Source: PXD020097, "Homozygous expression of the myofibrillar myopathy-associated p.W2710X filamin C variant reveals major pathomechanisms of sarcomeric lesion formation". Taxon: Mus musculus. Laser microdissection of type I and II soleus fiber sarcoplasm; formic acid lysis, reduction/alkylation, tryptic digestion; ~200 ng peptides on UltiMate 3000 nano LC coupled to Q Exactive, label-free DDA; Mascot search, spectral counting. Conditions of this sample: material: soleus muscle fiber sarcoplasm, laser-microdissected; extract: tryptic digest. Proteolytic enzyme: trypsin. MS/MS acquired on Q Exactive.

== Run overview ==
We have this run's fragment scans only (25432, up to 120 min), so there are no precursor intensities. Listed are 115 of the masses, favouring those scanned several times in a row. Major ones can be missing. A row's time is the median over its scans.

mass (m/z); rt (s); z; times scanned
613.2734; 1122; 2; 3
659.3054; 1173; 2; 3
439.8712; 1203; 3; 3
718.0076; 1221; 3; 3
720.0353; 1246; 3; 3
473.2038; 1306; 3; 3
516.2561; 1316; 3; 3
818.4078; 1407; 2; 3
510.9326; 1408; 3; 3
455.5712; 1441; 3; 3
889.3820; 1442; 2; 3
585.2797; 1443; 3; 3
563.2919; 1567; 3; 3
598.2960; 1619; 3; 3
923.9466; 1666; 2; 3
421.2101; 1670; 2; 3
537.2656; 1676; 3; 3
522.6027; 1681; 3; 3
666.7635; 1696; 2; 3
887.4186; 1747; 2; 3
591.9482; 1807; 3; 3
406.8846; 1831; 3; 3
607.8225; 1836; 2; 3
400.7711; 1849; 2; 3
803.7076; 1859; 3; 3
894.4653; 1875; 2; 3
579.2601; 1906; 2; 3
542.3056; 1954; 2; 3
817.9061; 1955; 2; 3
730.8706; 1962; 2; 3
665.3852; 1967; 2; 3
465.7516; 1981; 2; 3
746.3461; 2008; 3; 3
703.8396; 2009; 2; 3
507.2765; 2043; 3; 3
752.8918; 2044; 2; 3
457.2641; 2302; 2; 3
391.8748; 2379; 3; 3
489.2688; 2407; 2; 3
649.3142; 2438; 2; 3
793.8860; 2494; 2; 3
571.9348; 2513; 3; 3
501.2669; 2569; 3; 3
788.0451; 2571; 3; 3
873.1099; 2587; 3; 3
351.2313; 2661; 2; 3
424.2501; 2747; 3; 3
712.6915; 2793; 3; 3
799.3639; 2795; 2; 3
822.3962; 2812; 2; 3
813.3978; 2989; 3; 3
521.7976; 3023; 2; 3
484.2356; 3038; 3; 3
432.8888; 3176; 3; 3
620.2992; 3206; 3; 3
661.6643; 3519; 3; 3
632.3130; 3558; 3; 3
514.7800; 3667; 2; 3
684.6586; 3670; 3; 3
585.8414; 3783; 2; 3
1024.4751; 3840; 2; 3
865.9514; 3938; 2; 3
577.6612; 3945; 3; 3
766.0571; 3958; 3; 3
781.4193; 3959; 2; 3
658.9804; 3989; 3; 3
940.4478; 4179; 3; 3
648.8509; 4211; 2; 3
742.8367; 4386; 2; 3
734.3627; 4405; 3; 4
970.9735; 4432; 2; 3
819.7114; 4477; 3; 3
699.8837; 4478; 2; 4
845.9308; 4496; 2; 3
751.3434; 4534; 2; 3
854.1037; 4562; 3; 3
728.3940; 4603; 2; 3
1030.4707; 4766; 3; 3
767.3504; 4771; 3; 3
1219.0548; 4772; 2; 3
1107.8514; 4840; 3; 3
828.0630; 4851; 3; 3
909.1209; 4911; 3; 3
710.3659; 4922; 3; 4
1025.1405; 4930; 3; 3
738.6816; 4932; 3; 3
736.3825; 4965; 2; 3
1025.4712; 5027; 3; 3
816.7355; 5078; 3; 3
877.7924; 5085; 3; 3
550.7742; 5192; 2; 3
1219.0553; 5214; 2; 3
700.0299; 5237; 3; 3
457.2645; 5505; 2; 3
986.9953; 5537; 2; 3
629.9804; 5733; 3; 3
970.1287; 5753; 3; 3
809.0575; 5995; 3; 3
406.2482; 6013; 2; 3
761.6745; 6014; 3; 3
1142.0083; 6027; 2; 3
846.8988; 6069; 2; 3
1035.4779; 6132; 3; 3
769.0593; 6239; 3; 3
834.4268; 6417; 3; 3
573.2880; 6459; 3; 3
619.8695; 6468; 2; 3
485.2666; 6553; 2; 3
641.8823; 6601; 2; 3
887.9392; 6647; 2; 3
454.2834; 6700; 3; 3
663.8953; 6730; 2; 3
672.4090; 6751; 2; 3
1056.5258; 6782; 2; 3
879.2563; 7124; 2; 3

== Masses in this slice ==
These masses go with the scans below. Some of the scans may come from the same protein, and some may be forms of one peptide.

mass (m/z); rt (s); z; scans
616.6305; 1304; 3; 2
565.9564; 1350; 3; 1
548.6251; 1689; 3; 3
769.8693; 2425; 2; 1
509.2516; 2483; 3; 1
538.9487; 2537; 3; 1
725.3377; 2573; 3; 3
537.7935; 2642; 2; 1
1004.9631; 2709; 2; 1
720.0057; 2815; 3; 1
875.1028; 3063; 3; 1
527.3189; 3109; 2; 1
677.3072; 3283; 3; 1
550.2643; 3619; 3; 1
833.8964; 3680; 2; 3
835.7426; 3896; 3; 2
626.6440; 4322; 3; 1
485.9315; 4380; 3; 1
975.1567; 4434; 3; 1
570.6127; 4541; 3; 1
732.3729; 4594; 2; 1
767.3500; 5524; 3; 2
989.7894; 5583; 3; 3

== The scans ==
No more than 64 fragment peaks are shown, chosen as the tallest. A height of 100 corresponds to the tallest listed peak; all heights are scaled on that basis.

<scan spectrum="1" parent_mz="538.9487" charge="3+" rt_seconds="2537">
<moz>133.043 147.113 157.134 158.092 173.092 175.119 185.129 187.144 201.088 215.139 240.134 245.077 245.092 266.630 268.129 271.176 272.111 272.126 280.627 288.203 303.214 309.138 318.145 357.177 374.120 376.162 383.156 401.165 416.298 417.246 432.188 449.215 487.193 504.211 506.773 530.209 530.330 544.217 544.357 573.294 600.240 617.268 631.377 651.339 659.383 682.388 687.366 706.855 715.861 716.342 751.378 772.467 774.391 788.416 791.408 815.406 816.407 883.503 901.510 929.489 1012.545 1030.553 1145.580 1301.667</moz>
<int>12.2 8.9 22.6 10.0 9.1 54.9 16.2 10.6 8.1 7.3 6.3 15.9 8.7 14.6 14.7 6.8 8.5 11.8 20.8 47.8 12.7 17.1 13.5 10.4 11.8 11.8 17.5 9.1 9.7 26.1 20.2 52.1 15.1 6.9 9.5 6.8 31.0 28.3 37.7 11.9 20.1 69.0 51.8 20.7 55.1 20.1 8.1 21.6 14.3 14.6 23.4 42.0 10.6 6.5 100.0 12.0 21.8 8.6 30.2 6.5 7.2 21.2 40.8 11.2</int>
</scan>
Ranking:
1. IAEK(fo)DEEIDQLKR, probability 90%
Source protein: Myosin-2 (Myh2, G3UW82) (or a close relative)
Peak annotations: 659.38 y5+ | 175.12 y1+ | 772.47 y6+ | 1145.58 y9+ | 544.36 y4+ | 901.51 y7+ | 751.38 y12++ | 157.13 a2+ | 706.86 y11-H2O++ | 1030.55 y8+ | 651.34 y10++ | 383.16 int(EK(fo)D-H2O) | 185.13 b2+ | 715.86 y11++ | 303.21 y2+ | 573.29 y9++ | 374.12 int(DEE) | 1301.67 y10+ | 357.18 int(AEK(fo)) | 158.09 y1-NH3+ | 416.30 y3+ | 506.77 y8-H2O++ | 401.17 int(EK(fo)D) | 883.50 y7-H2O+ | 1012.55 y8-H2O+ | 530.21 int(EK(fo)DE)

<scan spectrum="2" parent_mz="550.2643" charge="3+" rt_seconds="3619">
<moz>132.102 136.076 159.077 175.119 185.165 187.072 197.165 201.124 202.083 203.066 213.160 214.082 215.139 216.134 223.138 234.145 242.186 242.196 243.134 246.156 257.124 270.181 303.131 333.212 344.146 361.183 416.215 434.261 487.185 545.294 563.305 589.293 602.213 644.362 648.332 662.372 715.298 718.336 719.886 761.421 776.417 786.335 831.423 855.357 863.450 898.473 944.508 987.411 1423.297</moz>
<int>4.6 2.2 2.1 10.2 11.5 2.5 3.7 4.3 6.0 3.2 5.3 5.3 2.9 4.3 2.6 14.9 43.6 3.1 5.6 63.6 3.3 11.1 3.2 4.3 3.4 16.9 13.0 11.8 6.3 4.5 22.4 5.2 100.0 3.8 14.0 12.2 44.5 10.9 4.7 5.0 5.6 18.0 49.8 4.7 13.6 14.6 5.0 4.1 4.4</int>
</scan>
Ranking:
1. M(ox)EID(-h2o)DLASNVETVSK, probability 55%
2. M(ox)E(-h2o)IDDLASNVETVSK, probability 20%
3. M(ox)EIDD(-h2o)LASNVETVSK, probability 15%
Source protein: Myosin-2 (Myh2, G3UW82)
Peak annotations for the first candidate: 602.21 b5+ | 715.30 b6+ | 563.31 y5+ | 786.34 b7+ | 234.15 y2+ | 863.45 y8+ | 662.37 y6+ | 434.26 y4+ | 487.19 b4+ | 202.08 int(SN) | 243.13 int(EI) | 776.42 y7+ | 855.36 b8-H2O+ | 545.29 y5-H2O+ | 216.13 y2-H2O+ | 201.12 int(TV) | 333.21 y3+ | 987.41 b9+ | 644.36 y6-H2O+ | 215.14 int(EI-CO) | 159.08 int(AS)

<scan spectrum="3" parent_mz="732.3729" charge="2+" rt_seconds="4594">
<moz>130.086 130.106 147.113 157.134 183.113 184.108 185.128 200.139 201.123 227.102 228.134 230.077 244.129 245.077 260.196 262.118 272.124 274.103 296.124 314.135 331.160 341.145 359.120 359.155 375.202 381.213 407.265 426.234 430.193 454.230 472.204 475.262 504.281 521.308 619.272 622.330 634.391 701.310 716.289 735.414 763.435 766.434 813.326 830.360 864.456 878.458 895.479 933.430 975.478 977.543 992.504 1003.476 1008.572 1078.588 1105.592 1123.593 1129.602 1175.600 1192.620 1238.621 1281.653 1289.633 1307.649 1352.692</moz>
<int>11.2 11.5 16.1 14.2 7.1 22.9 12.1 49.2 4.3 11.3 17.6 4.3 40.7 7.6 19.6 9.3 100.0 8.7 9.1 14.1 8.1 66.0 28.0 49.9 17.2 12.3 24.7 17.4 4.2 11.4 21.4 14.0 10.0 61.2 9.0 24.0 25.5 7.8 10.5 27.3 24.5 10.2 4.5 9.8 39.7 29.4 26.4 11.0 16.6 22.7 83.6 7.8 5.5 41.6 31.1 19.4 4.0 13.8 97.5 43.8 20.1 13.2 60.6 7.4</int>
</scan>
Ranking:
1. (cam)-VDSLNDEINFLK, probability 85%
Peak annotations: 272.12 b2+ | 1192.62 y10+ | 992.50 y8+ | 341.15 b3-H2O+ | 521.31 y4+ | 1307.65 y11+ | 359.16 b3+ | 200.14 int(LN-CO) | 244.13 a2+ | 1105.59 y9+ | 878.46 y7+ | 359.12 int(NDE) | 634.39 y5+ | 407.27 y3+ | 763.44 y6+ | 472.20 int(LNDE) | 260.20 y2+ | 228.13 int(LN) | 375.20 int(INF) | 975.48 y8-NH3+ | 147.11 y1+ | 1175.60 y10-NH3+ | 1289.63 y11-H2O+ | 454.23 b4-H2O+ | 130.09 y1-NH3+ | 504.28 y4-NH3+ | 830.36 b7+ | 262.12 int(NF) | 331.16 a3+ | 701.31 b6+ | 245.08 int(DE) | 183.11 int(SL-H2O) | 813.33 b7-NH3+ | 201.12 int(SL) | 230.08 int(ND) | 430.19 int(DSLN)

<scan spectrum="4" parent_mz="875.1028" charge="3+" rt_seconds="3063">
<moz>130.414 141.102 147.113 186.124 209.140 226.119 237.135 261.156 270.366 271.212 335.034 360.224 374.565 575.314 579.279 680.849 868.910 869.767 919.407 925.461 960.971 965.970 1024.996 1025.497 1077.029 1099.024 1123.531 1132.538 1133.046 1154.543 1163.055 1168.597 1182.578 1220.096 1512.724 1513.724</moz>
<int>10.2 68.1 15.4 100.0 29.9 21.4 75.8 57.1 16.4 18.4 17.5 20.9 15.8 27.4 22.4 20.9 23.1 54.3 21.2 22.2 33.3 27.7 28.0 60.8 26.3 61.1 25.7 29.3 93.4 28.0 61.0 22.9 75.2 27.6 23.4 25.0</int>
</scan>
Ranking:
1. (cam)-KIQHELEEAEERADIAESQVNK, probability 15%
2. (cam)-KLQHELEEAEERADIAESQVNK, probability 15%
3. K(cam)IQHELEEAEERADIAESQVNK, probability 10%
Source protein: Myosin-2 (Myh2, G3UW82) (or a close relative), if the peptide is right
Peak annotations for the first candidate: 186.12 b1+ | 141.10 b2-H2O++ | 1099.02 y19++ | 1163.06 y20++ | 1025.50 b17++ 13C | 261.16 y2+ | 1132.54 b19++ | 1154.54 y20-NH3++ | 1025.00 b17++ | 965.97 y17++ | 575.31 y5+ | 1123.53 b19-H2O++ | 360.22 y3+ | 271.21 a2+ | 147.11 y1+

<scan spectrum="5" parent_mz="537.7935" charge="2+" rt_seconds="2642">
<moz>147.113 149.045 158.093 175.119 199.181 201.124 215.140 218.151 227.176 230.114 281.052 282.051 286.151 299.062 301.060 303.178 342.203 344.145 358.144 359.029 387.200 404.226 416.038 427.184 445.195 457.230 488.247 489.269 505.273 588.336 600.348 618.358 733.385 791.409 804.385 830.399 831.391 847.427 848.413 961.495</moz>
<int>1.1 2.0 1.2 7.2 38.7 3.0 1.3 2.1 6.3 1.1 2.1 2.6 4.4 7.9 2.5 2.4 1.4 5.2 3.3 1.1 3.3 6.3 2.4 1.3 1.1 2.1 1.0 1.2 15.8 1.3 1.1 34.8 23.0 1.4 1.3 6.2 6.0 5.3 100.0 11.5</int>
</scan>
Ranking:
1. LIN(deam)DLTTQR, probability 99%
Source protein: Myosin-2 (Myh2, G3UW82)
Peak annotations: 848.41 y7+ | 199.18 a2+ | 618.36 y5+ | 733.39 y6+ | 505.27 y4+ | 961.50 y8+ | 175.12 y1+ | 404.23 y3+ | 227.18 b2+ | 830.40 y7-H2O+ | 831.39 y7-NH3+ | 344.15 int(IN(deam)D) | 286.15 y2-NH3+ | 387.20 y3-NH3+ | 303.18 y2+ | 457.23 b4+ | 342.20 b3+ | 215.14 int(LT) | 158.09 y1-NH3+ | 230.11 int(TQ) | 600.35 y5-H2O+ | 445.20 int(N(deam)DLT) | 488.25 y4-NH3+

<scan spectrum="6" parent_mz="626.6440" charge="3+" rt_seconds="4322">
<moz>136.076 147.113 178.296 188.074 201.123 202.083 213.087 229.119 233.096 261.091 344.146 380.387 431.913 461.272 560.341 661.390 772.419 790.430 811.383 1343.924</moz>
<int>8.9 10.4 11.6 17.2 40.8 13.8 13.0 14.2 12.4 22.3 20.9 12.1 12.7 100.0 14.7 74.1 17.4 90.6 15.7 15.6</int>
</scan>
Ranking:
1. MEIDDLASNVETVSK(fo)AK, probability 40%
Source protein: Myosin-2 (Myh2, G3UW82), if the peptide is right
Peak annotations: 461.27 y4+ | 790.43 y7+ | 661.39 y6+ | 201.12 y2-NH3+ | 261.09 b2+ | 344.15 int(IDD) | 772.42 y7-H2O+ | 560.34 y5+ | 229.12 int(ID) | 202.08 int(SN) | 233.10 a2+ | 147.11 y1+

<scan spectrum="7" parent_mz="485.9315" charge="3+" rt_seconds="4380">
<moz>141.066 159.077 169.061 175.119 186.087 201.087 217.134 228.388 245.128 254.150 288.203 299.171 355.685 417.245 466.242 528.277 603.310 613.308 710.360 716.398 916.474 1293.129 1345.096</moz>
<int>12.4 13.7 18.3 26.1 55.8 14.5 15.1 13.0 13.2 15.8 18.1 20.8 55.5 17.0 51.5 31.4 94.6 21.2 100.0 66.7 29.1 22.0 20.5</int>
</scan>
Ranking:
1. ANLLQAEIE(cam)ELR, probability 70%
Source protein: Myosin-2 (Myh2, G3UW82) (or a close relative), if the peptide is right
Peak annotations: 603.31 y4+ | 716.40 y5+ | 186.09 b2+ | 916.47 y7+ | 175.12 y1+ | 299.17 b3+ | 169.06 b2-NH3+ | 288.20 y2+ | 417.25 y3+ | 201.09 int(AE)

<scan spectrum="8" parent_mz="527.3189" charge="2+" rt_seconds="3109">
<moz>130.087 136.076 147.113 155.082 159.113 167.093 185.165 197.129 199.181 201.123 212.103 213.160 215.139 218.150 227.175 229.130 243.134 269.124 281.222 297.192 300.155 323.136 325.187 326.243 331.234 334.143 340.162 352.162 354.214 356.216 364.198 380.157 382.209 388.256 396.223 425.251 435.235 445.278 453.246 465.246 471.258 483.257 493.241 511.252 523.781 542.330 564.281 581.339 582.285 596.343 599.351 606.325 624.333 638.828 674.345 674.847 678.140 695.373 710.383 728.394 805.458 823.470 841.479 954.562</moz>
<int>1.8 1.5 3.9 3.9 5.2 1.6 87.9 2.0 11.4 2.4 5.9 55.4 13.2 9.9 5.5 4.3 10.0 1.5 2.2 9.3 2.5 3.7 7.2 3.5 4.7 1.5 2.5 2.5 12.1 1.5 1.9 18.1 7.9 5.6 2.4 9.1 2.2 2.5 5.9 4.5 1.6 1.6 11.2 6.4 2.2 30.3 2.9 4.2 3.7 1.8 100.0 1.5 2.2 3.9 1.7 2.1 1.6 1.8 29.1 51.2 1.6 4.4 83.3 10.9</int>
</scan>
Ranking:
1. VLLEGPGGLAK, probability 99%
Source protein: Isoform 2 of Aspartyl/asparaginyl beta-hydroxylase (Asph, Q8BSY0-2) (or a close relative)
Peak annotations: 599.35 y7+ | 185.17 a2+ | 841.48 y9+ | 213.16 b2+ | 728.39 y8+ | 542.33 y6+ | 710.38 y8-H2O+ | 215.14 int(LE-CO) | 199.18 int(LL-CO) | 954.56 y10+ | 243.13 int(LE) | 218.15 y2+ | 325.19 int(PGGL) | 212.10 int(GPG) | 388.26 y4+ | 227.18 int(LL) | 331.23 y3+ | 823.47 y9-H2O+ | 155.08 int(GP) | 147.11 y1+ | 326.24 b3+ | 300.16 int(LEG) | 445.28 y5+ | 396.22 int(PGGLA) | 201.12 y2-NH3+ | 130.09 y1-NH3+ | 269.12 int(GPGG) | 356.22 int(LLE)

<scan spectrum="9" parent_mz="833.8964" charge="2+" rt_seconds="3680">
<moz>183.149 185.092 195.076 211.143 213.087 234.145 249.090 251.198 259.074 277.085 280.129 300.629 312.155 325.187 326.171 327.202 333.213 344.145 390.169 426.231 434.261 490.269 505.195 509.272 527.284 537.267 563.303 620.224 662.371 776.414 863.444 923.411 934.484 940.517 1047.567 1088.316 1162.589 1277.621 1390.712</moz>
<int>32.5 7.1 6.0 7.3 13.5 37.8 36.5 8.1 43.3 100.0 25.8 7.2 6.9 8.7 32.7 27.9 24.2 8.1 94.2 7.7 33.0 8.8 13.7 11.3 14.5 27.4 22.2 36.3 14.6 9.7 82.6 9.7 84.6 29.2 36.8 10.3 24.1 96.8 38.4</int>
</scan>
Ranking:
1. M(ox)EIDDLASNVETVSK, probability 99%
Source protein: Myosin-2 (Myh2, G3UW82)
Peak annotations: 277.09 b2+ | 1277.62 y12+ | 390.17 b3+ | 934.48 y9+ | 863.44 y8+ | 259.07 b2-H2O+ | 1390.71 y13+ | 234.15 y2+ | 1047.57 y10+ | 249.09 a2+ | 620.22 b5+ | 434.26 y4+ | 326.17 b3-CH4SO+ | 333.21 y3+ | 1162.59 y11+ | 563.30 y5+ | 662.37 y6+ | 505.20 b4+ | 213.09 b2-CH4SO+ | 776.41 y7+ | 344.15 int(IDD)

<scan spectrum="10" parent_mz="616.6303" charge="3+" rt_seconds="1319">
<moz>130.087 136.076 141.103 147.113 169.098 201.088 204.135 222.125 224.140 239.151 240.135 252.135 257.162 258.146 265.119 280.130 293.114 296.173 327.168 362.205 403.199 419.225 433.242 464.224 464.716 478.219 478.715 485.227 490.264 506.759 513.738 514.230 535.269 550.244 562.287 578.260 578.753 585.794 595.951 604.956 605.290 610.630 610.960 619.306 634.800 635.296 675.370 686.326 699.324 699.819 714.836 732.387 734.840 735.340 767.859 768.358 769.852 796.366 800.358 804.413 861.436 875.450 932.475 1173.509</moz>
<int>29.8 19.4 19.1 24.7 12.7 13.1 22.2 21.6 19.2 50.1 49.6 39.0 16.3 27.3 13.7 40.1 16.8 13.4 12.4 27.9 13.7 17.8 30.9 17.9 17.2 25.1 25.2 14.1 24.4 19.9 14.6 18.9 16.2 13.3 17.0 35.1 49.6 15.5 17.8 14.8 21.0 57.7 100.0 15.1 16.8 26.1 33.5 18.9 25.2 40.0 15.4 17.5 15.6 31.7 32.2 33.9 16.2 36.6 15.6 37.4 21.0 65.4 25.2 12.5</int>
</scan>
Ranking:
1. QKYEETH(cam)AELEASQK, probability 65%
Source protein: Myosin-2 (Myh2, G3UW82) (or a close relative), if the peptide is right
Peak annotations: 610.96 parent-NH3+++ | 875.45 y8+ | 610.63 parent-H2O+++ | 239.15 b2-H2O+ | 240.14 b2-NH3+ | 578.75 b9-NH3++ | 699.82 b11-NH3++ | 804.41 y7+ | 796.37 y13++ | 578.26 b9-H2O++ | 675.37 y6+ | 735.34 b12-NH3++ | 433.24 y4+ | 130.09 y1-NH3+ | 362.21 y3+ | 258.15 y2-NH3+ | 635.30 b10-NH3++ | 478.72 b7-NH3++ | 699.32 b11-H2O++ | 478.22 b7-H2O++ | 147.11 y1+ | 136.08 immonium Y | 514.23 b8-NH3++ | 562.29 y5+ | 634.80 b10-H2O++ | 293.11 int(YE) | 257.16 b2+ | 535.27 y9++ | 734.84 b12-H2O++ | 585.79 y10++ | 714.84 y12++ | 513.74 b8-H2O++ | 403.20 b3-NH3+ | 265.12 int(YE-CO) | 201.09 int(AE)

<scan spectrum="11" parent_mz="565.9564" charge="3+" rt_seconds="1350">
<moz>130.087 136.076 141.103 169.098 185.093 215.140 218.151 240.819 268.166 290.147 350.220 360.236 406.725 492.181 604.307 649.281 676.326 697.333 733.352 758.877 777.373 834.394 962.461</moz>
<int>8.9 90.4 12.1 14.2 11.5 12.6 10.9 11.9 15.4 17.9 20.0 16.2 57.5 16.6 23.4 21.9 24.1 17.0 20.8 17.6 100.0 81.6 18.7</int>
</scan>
Ranking:
1. VKELTYQTEE(cam)DRK, probability 15%
2. VKELTYQTEED(cam)RK, probability 10%
3. VKELTYQTEEDRK(cam), probability 5%
Source protein: Myosin-2 (Myh2, G3UW82) (or a close relative), if the peptide is right
Peak annotations for the first candidate: 136.08 immonium Y | 834.39 y6+ | 604.31 y4+ | 733.35 y5+ | 962.46 y7+ | 697.33 b11++ | 215.14 int(LT) | 130.09 y1-NH3+

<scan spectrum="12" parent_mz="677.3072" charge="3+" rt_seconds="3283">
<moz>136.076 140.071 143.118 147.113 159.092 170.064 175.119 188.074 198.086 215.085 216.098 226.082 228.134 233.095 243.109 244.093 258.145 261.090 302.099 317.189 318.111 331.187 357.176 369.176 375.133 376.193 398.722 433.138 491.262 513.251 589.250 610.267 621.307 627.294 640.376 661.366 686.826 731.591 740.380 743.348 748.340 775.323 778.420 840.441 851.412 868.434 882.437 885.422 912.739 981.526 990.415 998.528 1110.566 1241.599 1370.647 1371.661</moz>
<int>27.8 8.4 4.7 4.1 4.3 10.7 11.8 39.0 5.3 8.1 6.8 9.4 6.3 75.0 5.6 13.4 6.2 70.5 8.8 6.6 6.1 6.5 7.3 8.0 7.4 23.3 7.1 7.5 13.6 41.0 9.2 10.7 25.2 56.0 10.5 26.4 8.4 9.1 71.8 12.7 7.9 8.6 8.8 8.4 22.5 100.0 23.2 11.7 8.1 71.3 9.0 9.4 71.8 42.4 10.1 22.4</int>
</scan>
Ranking:
1. MEGDLNEMEIQLNHSNR, probability 99%
Source protein: Myosin-2 (Myh2, G3UW82) (or a close relative)
Peak annotations: 868.43 y7+ | 233.10 a2+ | 740.38 y6+ | 1110.57 y9+ | 981.53 y8+ | 261.09 b2+ | 627.29 y5+ | 1241.60 y10+ | 513.25 y4+ | 621.31 y10++ | 376.19 y3+ | 851.41 y7-NH3+ | 491.26 y8++ | 244.09 int(NE) | 175.12 y1+ | 885.42 y15++ | 610.27 y5-NH3+ | 1370.65 y11+ | 226.08 int(NE-H2O) | 302.10 int(EGD) | 433.14 b4+ | 375.13 int(NEM) | 357.18 int(LNE) | 216.10 int(NE-CO) | 228.13 int(LN) | 318.11 b3+

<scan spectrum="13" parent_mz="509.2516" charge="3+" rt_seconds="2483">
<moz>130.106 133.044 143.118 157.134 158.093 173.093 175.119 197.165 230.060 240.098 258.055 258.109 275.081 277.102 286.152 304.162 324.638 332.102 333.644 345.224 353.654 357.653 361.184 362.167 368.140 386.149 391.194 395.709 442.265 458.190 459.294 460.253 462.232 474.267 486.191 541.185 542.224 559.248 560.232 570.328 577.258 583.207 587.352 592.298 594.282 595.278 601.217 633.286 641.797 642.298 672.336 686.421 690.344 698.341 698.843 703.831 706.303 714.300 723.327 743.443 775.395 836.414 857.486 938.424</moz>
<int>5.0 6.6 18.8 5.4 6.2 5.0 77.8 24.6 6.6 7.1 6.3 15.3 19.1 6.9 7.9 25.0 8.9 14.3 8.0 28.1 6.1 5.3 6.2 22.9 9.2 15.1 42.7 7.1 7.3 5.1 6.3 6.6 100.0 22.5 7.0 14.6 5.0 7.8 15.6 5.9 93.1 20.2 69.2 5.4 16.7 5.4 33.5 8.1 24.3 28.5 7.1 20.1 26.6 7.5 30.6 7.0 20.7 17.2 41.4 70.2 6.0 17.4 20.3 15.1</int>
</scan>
Ranking:
1. KIAEQELLDASER with an aluminium ion in place of three protons (+23.958 Da) (unlocalised), probability 90%
Source protein: Myosin-2 (Myh2, G3UW82) (or a close relative)
Peak annotations: 462.23 y4+ | 577.26 y5+ | 175.12 y1+ | 391.19 y3+ | 723.33 b6+ | 690.34 y6+ | 304.16 y2+ | 362.17 b6++ | 706.30 b6-NH3+ | 836.41 b7+ | 594.28 b5+ | 560.23 y5-NH3+ | 258.11 int(QE) | 286.15 y2-H2O+ | 559.25 y5-H2O+ | 672.34 y6-H2O+ | 240.10 int(QE-H2O) | 158.09 y1-NH3+ | 353.65 b6-NH3++

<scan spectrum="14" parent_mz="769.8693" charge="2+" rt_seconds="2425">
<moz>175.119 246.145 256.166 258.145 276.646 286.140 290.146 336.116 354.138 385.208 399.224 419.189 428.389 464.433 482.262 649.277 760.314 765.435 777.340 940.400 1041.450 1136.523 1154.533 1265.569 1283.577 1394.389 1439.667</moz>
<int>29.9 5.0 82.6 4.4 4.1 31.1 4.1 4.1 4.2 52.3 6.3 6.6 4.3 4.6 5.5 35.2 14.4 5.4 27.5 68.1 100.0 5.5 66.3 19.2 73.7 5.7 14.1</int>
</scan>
Ranking:
1. VK(fo)ELTYQTEEDR, probability 90%
Source protein: Myosin-2 (Myh2, G3UW82) (or a close relative)
Peak annotations: 1041.45 y8+ | 256.17 b2+ | 1283.58 y10+ | 940.40 y7+ | 1154.53 y9+ | 385.21 b3+ | 649.28 y5+ | 286.14 int(K(fo)E) | 175.12 y1+ | 777.34 y6+ | 1265.57 y10-H2O+ | 760.31 y6-NH3+ | 1439.67 y11+ | 419.19 y3+ | 399.22 int(K(fo)EL) | 1136.52 y9-H2O+ | 258.15 int(K(fo)E-CO) | 290.15 y2+

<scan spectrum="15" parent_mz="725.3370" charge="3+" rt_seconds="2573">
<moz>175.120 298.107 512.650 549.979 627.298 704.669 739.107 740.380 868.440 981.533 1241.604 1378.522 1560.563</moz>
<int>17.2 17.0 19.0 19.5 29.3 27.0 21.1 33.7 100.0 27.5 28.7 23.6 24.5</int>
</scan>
Against scan 12, this peptide measures about 144.09 Da heavier. Recurring here: scan 12's y1+, y5+, y6+, y7+, y8+ and y10+.
Ranking:
1. KM(ox)EGDLNEMEIQLNHSNR, probability 80%
2. KMEGDLNEM(ox)EIQLNHSNR, probability 10%
Source protein: Myosin-2 (Myh2, G3UW82) (or a close relative)
Peak annotations for the first candidate: 868.44 y7+ | 740.38 y6+ | 627.30 y5+ | 1241.60 y10+ | 981.53 y8+ | 175.12 y1+

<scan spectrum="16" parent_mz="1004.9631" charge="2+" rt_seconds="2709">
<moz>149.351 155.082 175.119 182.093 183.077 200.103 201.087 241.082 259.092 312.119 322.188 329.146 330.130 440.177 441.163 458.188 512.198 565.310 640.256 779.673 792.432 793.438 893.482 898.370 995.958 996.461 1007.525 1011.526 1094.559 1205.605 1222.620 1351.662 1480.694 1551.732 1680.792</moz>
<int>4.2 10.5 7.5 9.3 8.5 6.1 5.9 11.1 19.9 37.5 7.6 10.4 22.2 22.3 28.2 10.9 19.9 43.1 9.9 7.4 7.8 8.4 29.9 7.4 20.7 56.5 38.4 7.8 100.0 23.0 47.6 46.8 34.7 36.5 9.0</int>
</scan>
Ranking:
1. QAEEAEEQSNTNLSK(fo)FR, probability 90%
Source protein: Myosin-2 (Myh2, G3UW82)
Peak annotations: 1094.56 y9+ | 996.46 parent-NH3++ | 1222.62 y10+ | 1351.66 y11+ | 565.31 y4+ | 1007.53 y8+ | 312.12 b3-NH3+ | 1551.73 y13+ | 1480.69 y12+ | 893.48 y7+ | 441.16 b4-NH3+ | 440.18 b4-H2O+ | 330.13 int(AEE) | 995.96 parent-H2O++ | 512.20 b5-NH3+ | 259.09 int(EE) | 241.08 int(EE-H2O) | 458.19 b4+ | 329.15 b3+ | 640.26 b6-H2O+ | 182.09 b2-H2O+ | 1680.79 y14+ | 183.08 b2-NH3+ | 792.43 y6+ | 322.19 y2+ | 175.12 y1+ | 200.10 b2+ | 201.09 int(AE)

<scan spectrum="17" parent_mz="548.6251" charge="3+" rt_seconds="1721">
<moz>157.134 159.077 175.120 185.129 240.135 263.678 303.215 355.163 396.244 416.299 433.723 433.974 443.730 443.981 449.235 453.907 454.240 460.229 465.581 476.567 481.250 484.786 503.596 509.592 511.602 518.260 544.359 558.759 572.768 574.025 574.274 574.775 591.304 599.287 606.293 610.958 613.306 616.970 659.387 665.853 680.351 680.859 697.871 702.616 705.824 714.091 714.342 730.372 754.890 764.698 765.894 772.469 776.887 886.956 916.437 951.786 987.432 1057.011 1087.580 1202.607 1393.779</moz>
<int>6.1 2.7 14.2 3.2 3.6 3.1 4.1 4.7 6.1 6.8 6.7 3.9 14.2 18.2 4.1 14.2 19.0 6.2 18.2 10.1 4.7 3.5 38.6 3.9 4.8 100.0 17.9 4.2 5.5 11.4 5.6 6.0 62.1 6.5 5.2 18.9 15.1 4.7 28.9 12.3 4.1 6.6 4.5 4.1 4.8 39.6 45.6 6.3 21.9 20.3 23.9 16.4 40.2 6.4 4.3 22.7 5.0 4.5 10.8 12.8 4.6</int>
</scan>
Ranking:
1. IAEKDEE(cam)IDQLKR, probability 40%
2. IAEKDE(cam)EIDQLKR, probability 30%
Source protein: Myosin-2 (Myh2, G3UW82) (or a close relative), if the peptide is right
Peak annotations for the first candidate: 659.39 y5+ | 765.89 y12++ | 544.36 y4+ | 772.47 y6+ | 175.12 y1+ | 1202.61 y9+ | 665.85 y10++ | 1087.58 y8+ | 416.30 y3+ | 730.37 y11++ | 157.13 a2+ | 303.22 y2+ | 185.13 b2+

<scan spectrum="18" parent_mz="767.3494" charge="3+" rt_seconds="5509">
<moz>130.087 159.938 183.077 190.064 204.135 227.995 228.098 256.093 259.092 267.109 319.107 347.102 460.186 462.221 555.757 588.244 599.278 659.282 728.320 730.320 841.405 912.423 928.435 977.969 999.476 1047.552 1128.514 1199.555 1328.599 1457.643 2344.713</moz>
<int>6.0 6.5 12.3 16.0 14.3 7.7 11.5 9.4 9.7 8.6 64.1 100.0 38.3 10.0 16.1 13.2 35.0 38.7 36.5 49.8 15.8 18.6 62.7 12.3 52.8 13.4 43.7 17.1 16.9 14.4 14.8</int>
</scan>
Ranking:
1. (cam)-C(cam)ELQAALEEAEASLEHEEGK, probability 35%
2. (cam)-C(cam)EIQAALEEAEASLEHEEGK, probability 35%
Source protein: Myosin-2 (Myh2, G3UW82) (or a close relative), if the peptide is right
Peak annotations for the first candidate: 347.10 b2+ | 319.11 a2+ | 928.44 y8+ | 999.48 y9+ | 730.32 b6+ | 1128.51 y10+ | 659.28 b5+ | 460.19 b3+ | 728.32 y6+ | 599.28 y5+ | 912.42 y17-NH3++ | 1199.56 y11+ | 1328.60 y12+ | 555.76 y10-H2O++ | 190.06 a1+ | 841.41 y7+ | 1457.64 y13+ | 204.14 y2+ | 588.24 b4+ | 462.22 y4+ | 259.09 int(EE) | 267.11 int(EH) | 130.09 y1-NH3+

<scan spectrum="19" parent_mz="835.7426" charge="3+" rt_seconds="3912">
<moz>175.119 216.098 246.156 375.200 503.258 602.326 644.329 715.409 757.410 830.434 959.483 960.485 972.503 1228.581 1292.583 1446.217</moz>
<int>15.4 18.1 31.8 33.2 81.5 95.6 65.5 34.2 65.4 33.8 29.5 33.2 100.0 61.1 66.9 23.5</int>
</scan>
Ranking:
1. (cam)-KLETDISQIQGEM(ox)EDIVQEAR, probability 70%
Source protein: Myosin-2 (Myh2, G3UW82) (or a close relative), if the peptide is right
Peak annotations: 972.50 b8+ | 602.33 y5+ | 503.26 y4+ | 1292.58 y11+ | 644.33 b5+ | 757.41 b6+ | 1228.58 y11-CH4SO+ | 715.41 y6+ | 830.43 y7+ | 375.20 y3+ | 960.49 y8+ 13C | 246.16 y2+ | 959.48 y8+ | 216.10 int(SQ) | 175.12 y1+

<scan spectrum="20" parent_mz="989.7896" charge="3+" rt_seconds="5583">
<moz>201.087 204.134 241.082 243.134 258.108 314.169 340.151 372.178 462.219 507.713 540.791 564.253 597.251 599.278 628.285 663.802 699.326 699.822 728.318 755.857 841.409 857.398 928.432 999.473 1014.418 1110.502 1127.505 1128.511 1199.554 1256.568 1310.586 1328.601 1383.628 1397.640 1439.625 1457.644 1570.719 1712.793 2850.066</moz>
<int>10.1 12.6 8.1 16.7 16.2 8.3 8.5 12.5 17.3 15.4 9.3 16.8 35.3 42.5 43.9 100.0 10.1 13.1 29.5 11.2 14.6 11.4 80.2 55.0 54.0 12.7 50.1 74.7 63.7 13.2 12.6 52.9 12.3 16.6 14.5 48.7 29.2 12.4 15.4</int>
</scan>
Ranking:
1. (pyro)-QVEQEKC(cam)ELQAALEEAEASLEHEEGK, probability 50%
2. (pyro)-QVEQEKC(cam)EIQAALEEAEASLEHEEGK, probability 50%
Source protein: Myosin-2 (Myh2, G3UW82) (or a close relative)
Peak annotations for the first candidate: 663.80 b11++ | 928.43 y8+ | 1128.51 y10+ | 1199.55 y11+ | 999.47 y9+ | 1014.42 b8+ | 1328.60 y12+ | 1127.51 b9+ | 1457.64 y13+ | 628.29 b10++ | 599.28 y5+ | 597.25 b5+ | 728.32 y6+ | 1570.72 y14+ | 462.22 y4+ | 564.25 b9++ | 243.13 int(EL) | 1397.64 b12+ | 258.11 int(EQ) | 507.71 b8++ | 841.41 y7+ | 1439.63 y13-H2O+ | 699.82 b12++ 13C | 1110.50 y10-H2O+ | 1310.59 y12-H2O+ | 204.13 y2+ | 372.18 int(LEE) | 1712.79 y16+ | 755.86 b13++ | 201.09 int(EA) | 699.33 b12++ | 340.15 b3+ | 314.17 int(ALE)

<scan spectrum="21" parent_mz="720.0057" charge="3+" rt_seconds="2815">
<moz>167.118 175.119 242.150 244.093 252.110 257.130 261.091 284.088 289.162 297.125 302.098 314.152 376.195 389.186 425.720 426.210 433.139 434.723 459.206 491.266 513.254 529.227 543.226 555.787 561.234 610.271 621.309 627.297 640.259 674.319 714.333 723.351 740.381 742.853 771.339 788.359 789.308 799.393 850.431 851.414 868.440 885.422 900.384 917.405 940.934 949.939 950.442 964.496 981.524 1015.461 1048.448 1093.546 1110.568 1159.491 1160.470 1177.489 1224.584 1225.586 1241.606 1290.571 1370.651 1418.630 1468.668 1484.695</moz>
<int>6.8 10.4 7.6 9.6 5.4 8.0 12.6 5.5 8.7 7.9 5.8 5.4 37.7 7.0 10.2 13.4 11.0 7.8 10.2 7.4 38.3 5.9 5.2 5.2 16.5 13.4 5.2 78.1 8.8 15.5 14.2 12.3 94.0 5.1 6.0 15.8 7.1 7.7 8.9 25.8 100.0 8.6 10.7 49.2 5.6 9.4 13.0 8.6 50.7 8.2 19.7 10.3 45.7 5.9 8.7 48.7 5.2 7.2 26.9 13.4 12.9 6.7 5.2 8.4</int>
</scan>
Compared with scan 12, this peptide measures about 128.10 Da heavier. The peaks in common include scan 12's y7+, y8+, y8++, y9+, y10+, y10++, y11+ and y15++. Shifted by that mass: scan 12's b2+ to 389.19 (b3+ here), b4+ to 561.23 (b5+ here).
Ranking:
1. KMEGDLNEMEIQLNHSNR, probability 99%
Source protein: Myosin-2 (Myh2, G3UW82) (or a close relative)
Peak annotations: 868.44 y7+ | 740.38 y6+ | 627.30 y5+ | 981.52 y8+ | 917.41 b8+ | 1177.49 b10+ | 1110.57 y9+ | 513.25 y4+ | 376.20 y3+ | 1241.61 y10+ | 851.41 y7-NH3+ | 1048.45 b9+ | 561.23 b5+ | 788.36 b7+ | 674.32 b6+ | 714.33 parent-NH3+++ | 610.27 y5-NH3+ | 1290.57 b11+ | 426.21 y7-NH3++ | 950.44 y16++ 13C | 1370.65 y11+ | 261.09 int(ME) | 723.35 y6-NH3+ | 433.14 int(MEGD) | 900.38 b8-NH3+ | 175.12 y1+ | 1093.55 y9-NH3+ | 459.21 b8++ | 425.72 y7-H2O++ | 244.09 int(NE) | 949.94 y16++ | 850.43 y7-H2O+ | 1160.47 b10-NH3+ | 289.16 y2+ | 964.50 y8-NH3+ | 885.42 y15++ | 1484.70 y12+ | 1015.46 y17++ | 257.13 y4++ | 434.72 y7++ | 799.39 y13++ | 242.15 int(IQ) | 491.27 y8++ | 1225.59 y10-NH3+ 13C | 389.19 b3+ | 1418.63 b12+ | 771.34 b7-NH3+ | 302.10 int(EGD) | 940.93 y16-H2O++ | 284.09 int(EGD-H2O) | 314.15 y5++ | 252.11 int(NH) | 543.23 b5-H2O+ | 621.31 y10++ | 1224.58 y10-NH3+ | 555.79 y9++ | 742.85 y12++

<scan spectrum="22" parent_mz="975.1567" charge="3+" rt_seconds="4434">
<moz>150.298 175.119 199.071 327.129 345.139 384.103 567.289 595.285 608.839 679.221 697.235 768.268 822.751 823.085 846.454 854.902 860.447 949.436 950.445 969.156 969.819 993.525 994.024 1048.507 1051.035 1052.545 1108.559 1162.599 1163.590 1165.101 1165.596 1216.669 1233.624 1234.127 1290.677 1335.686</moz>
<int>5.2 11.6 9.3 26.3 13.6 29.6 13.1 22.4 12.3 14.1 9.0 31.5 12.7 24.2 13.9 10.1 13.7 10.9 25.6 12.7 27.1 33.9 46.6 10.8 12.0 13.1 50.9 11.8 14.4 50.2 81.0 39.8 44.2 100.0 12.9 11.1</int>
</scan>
Ranking:
1. DTQLHLDDALRGQEDLKEQLAMVER, probability 90%
Source protein: Myosin-2 (Myh2, G3UW82) (or a close relative)
Peak annotations: 1234.13 y21++ 13C | 1165.60 y20++ 13C | 1108.56 y19++ | 1165.10 y20++ | 994.02 y17++ 13C | 1233.62 y21++ | 1216.67 y10+ | 993.53 y17++ | 327.13 b3-H2O+ | 595.29 b5+ | 846.45 y7+ | 860.45 y22+++ | 345.14 b3+ | 567.29 a5+ | 969.16 parent-H2O+++ | 608.84 y10++ | 1051.04 y18++ | 175.12 y1+ | 1335.69 b12+ | 199.07 b2-H2O+

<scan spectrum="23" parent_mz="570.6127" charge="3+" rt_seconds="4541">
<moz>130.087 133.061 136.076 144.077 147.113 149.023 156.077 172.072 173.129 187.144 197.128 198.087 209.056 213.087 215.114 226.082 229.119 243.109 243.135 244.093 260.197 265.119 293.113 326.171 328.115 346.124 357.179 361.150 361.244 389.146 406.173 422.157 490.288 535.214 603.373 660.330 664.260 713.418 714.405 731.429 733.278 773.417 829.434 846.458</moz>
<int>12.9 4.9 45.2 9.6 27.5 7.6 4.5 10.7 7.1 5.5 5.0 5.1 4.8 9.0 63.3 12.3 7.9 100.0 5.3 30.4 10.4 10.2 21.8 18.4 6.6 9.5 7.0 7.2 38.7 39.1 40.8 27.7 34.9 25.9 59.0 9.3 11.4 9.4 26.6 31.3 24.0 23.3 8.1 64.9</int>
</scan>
Ranking:
1. (cam)-NAYEESLDQLETLK, probability 90%
Source protein: Myosin-2 (Myh2, G3UW82) (or a close relative)
Peak annotations: 243.11 b2+ | 846.46 y7+ | 215.11 a2+ | 603.37 y5+ | 136.08 immonium Y | 406.17 b3+ | 389.15 b3-NH3+ | 361.24 y3+ | 490.29 y4+ | 731.43 y6+ | 244.09 int(DQ) | 422.16 int(YEE) | 147.11 y1+ | 714.41 y6-NH3+ | 535.21 b4+ | 733.28 b6-H2O+ | 293.11 int(YE) | 130.09 y1-NH3+ | 226.08 b2-NH3+ | 664.26 b5+ | 172.07 b1+ | 260.20 y2+ | 265.12 int(YE-CO) | 144.08 a1+ | 346.12 int(EES) | 713.42 y6-H2O+ | 829.43 y7-NH3+ | 229.12 int(LD) | 357.18 int(LDQ) | 328.12 int(EES-H2O) | 243.14 int(LE)

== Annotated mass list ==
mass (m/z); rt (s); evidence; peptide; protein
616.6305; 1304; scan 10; QKYEETH(cam)AELEASQK (uncertain); Myh2 (or a close relative), if the peptide is right
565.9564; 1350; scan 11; VKELTYQTEE(cam)DRK (only a guess); Myh2 (or a close relative), if the peptide is right
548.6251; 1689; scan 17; IAEKDEE(cam)IDQLKR (only a guess); Myh2 (or a close relative), if the peptide is right
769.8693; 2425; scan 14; VK(fo)ELTYQTEEDR; Myh2 (or a close relative)
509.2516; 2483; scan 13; KIAEQELLDASER with an aluminium ion in place of three protons (+23.958 Da) (unlocalised); Myh2 (or a close relative)
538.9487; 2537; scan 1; IAEK(fo)DEEIDQLKR; Myh2 (or a close relative)
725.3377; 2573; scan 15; KM(ox)EGDLNEMEIQLNHSNR (site uncertain); Myh2 (or a close relative)
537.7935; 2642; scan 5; LIN(deam)DLTTQR; Myh2
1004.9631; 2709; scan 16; QAEEAEEQSNTNLSK(fo)FR; Myh2
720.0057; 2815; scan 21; KMEGDLNEMEIQLNHSNR; Myh2 (or a close relative)
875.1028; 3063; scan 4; (cam)-KIQHELEEAEERADIAESQVNK (only a guess); Myh2 (or a close relative), if the peptide is right
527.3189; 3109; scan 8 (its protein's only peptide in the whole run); VLLEGPGGLAK; Asph (or a close relative) (rests on one peptide)
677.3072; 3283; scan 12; MEGDLNEMEIQLNHSNR; Myh2 (or a close relative)
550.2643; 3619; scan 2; M(ox)EID(-h2o)DLASNVETVSK (site uncertain); Myh2
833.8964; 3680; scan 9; M(ox)EIDDLASNVETVSK; Myh2
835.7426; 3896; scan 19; (cam)-KLETDISQIQGEM(ox)EDIVQEAR (uncertain); Myh2 (or a close relative), if the peptide is right
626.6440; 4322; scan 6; MEIDDLASNVETVSK(fo)AK (only a guess); Myh2, if the peptide is right
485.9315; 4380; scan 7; ANLLQAEIE(cam)ELR (uncertain); Myh2 (or a close relative), if the peptide is right
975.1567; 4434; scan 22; DTQLHLDDALRGQEDLKEQLAMVER; Myh2 (or a close relative)
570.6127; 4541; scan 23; (cam)-NAYEESLDQLETLK; Myh2 (or a close relative)
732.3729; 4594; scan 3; (cam)-VDSLNDEINFLK; -
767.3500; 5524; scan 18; (cam)-C(cam)ELQAALEEAEASLEHEEGK (only a guess); Myh2 (or a close relative), if the peptide is right
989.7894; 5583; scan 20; (pyro)-QVEQEKC(cam)ELQAALEEAEASLEHEEGK (I or L uncertain); Myh2 (or a close relative)

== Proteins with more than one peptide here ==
- Scans 1, 2, 5, 9, 12, 13, 14, 15, 16, 20, 21, 22 and 23: 11 peptides of Myosin-2 (Myh2, G3UW82). These scans cover residues 1233-1247, 1276-1284, 1493-1506, 1539-1564, 1583-1595, 1624-1641, 1659-1683, 1707-1719, 1854-1865 and 1888-1904 of its 1942 residues. 8 of the peptides could also come from a close relative. Scans 4, 6, 7, 10, 11, 17, 18 and 19 may belong here too.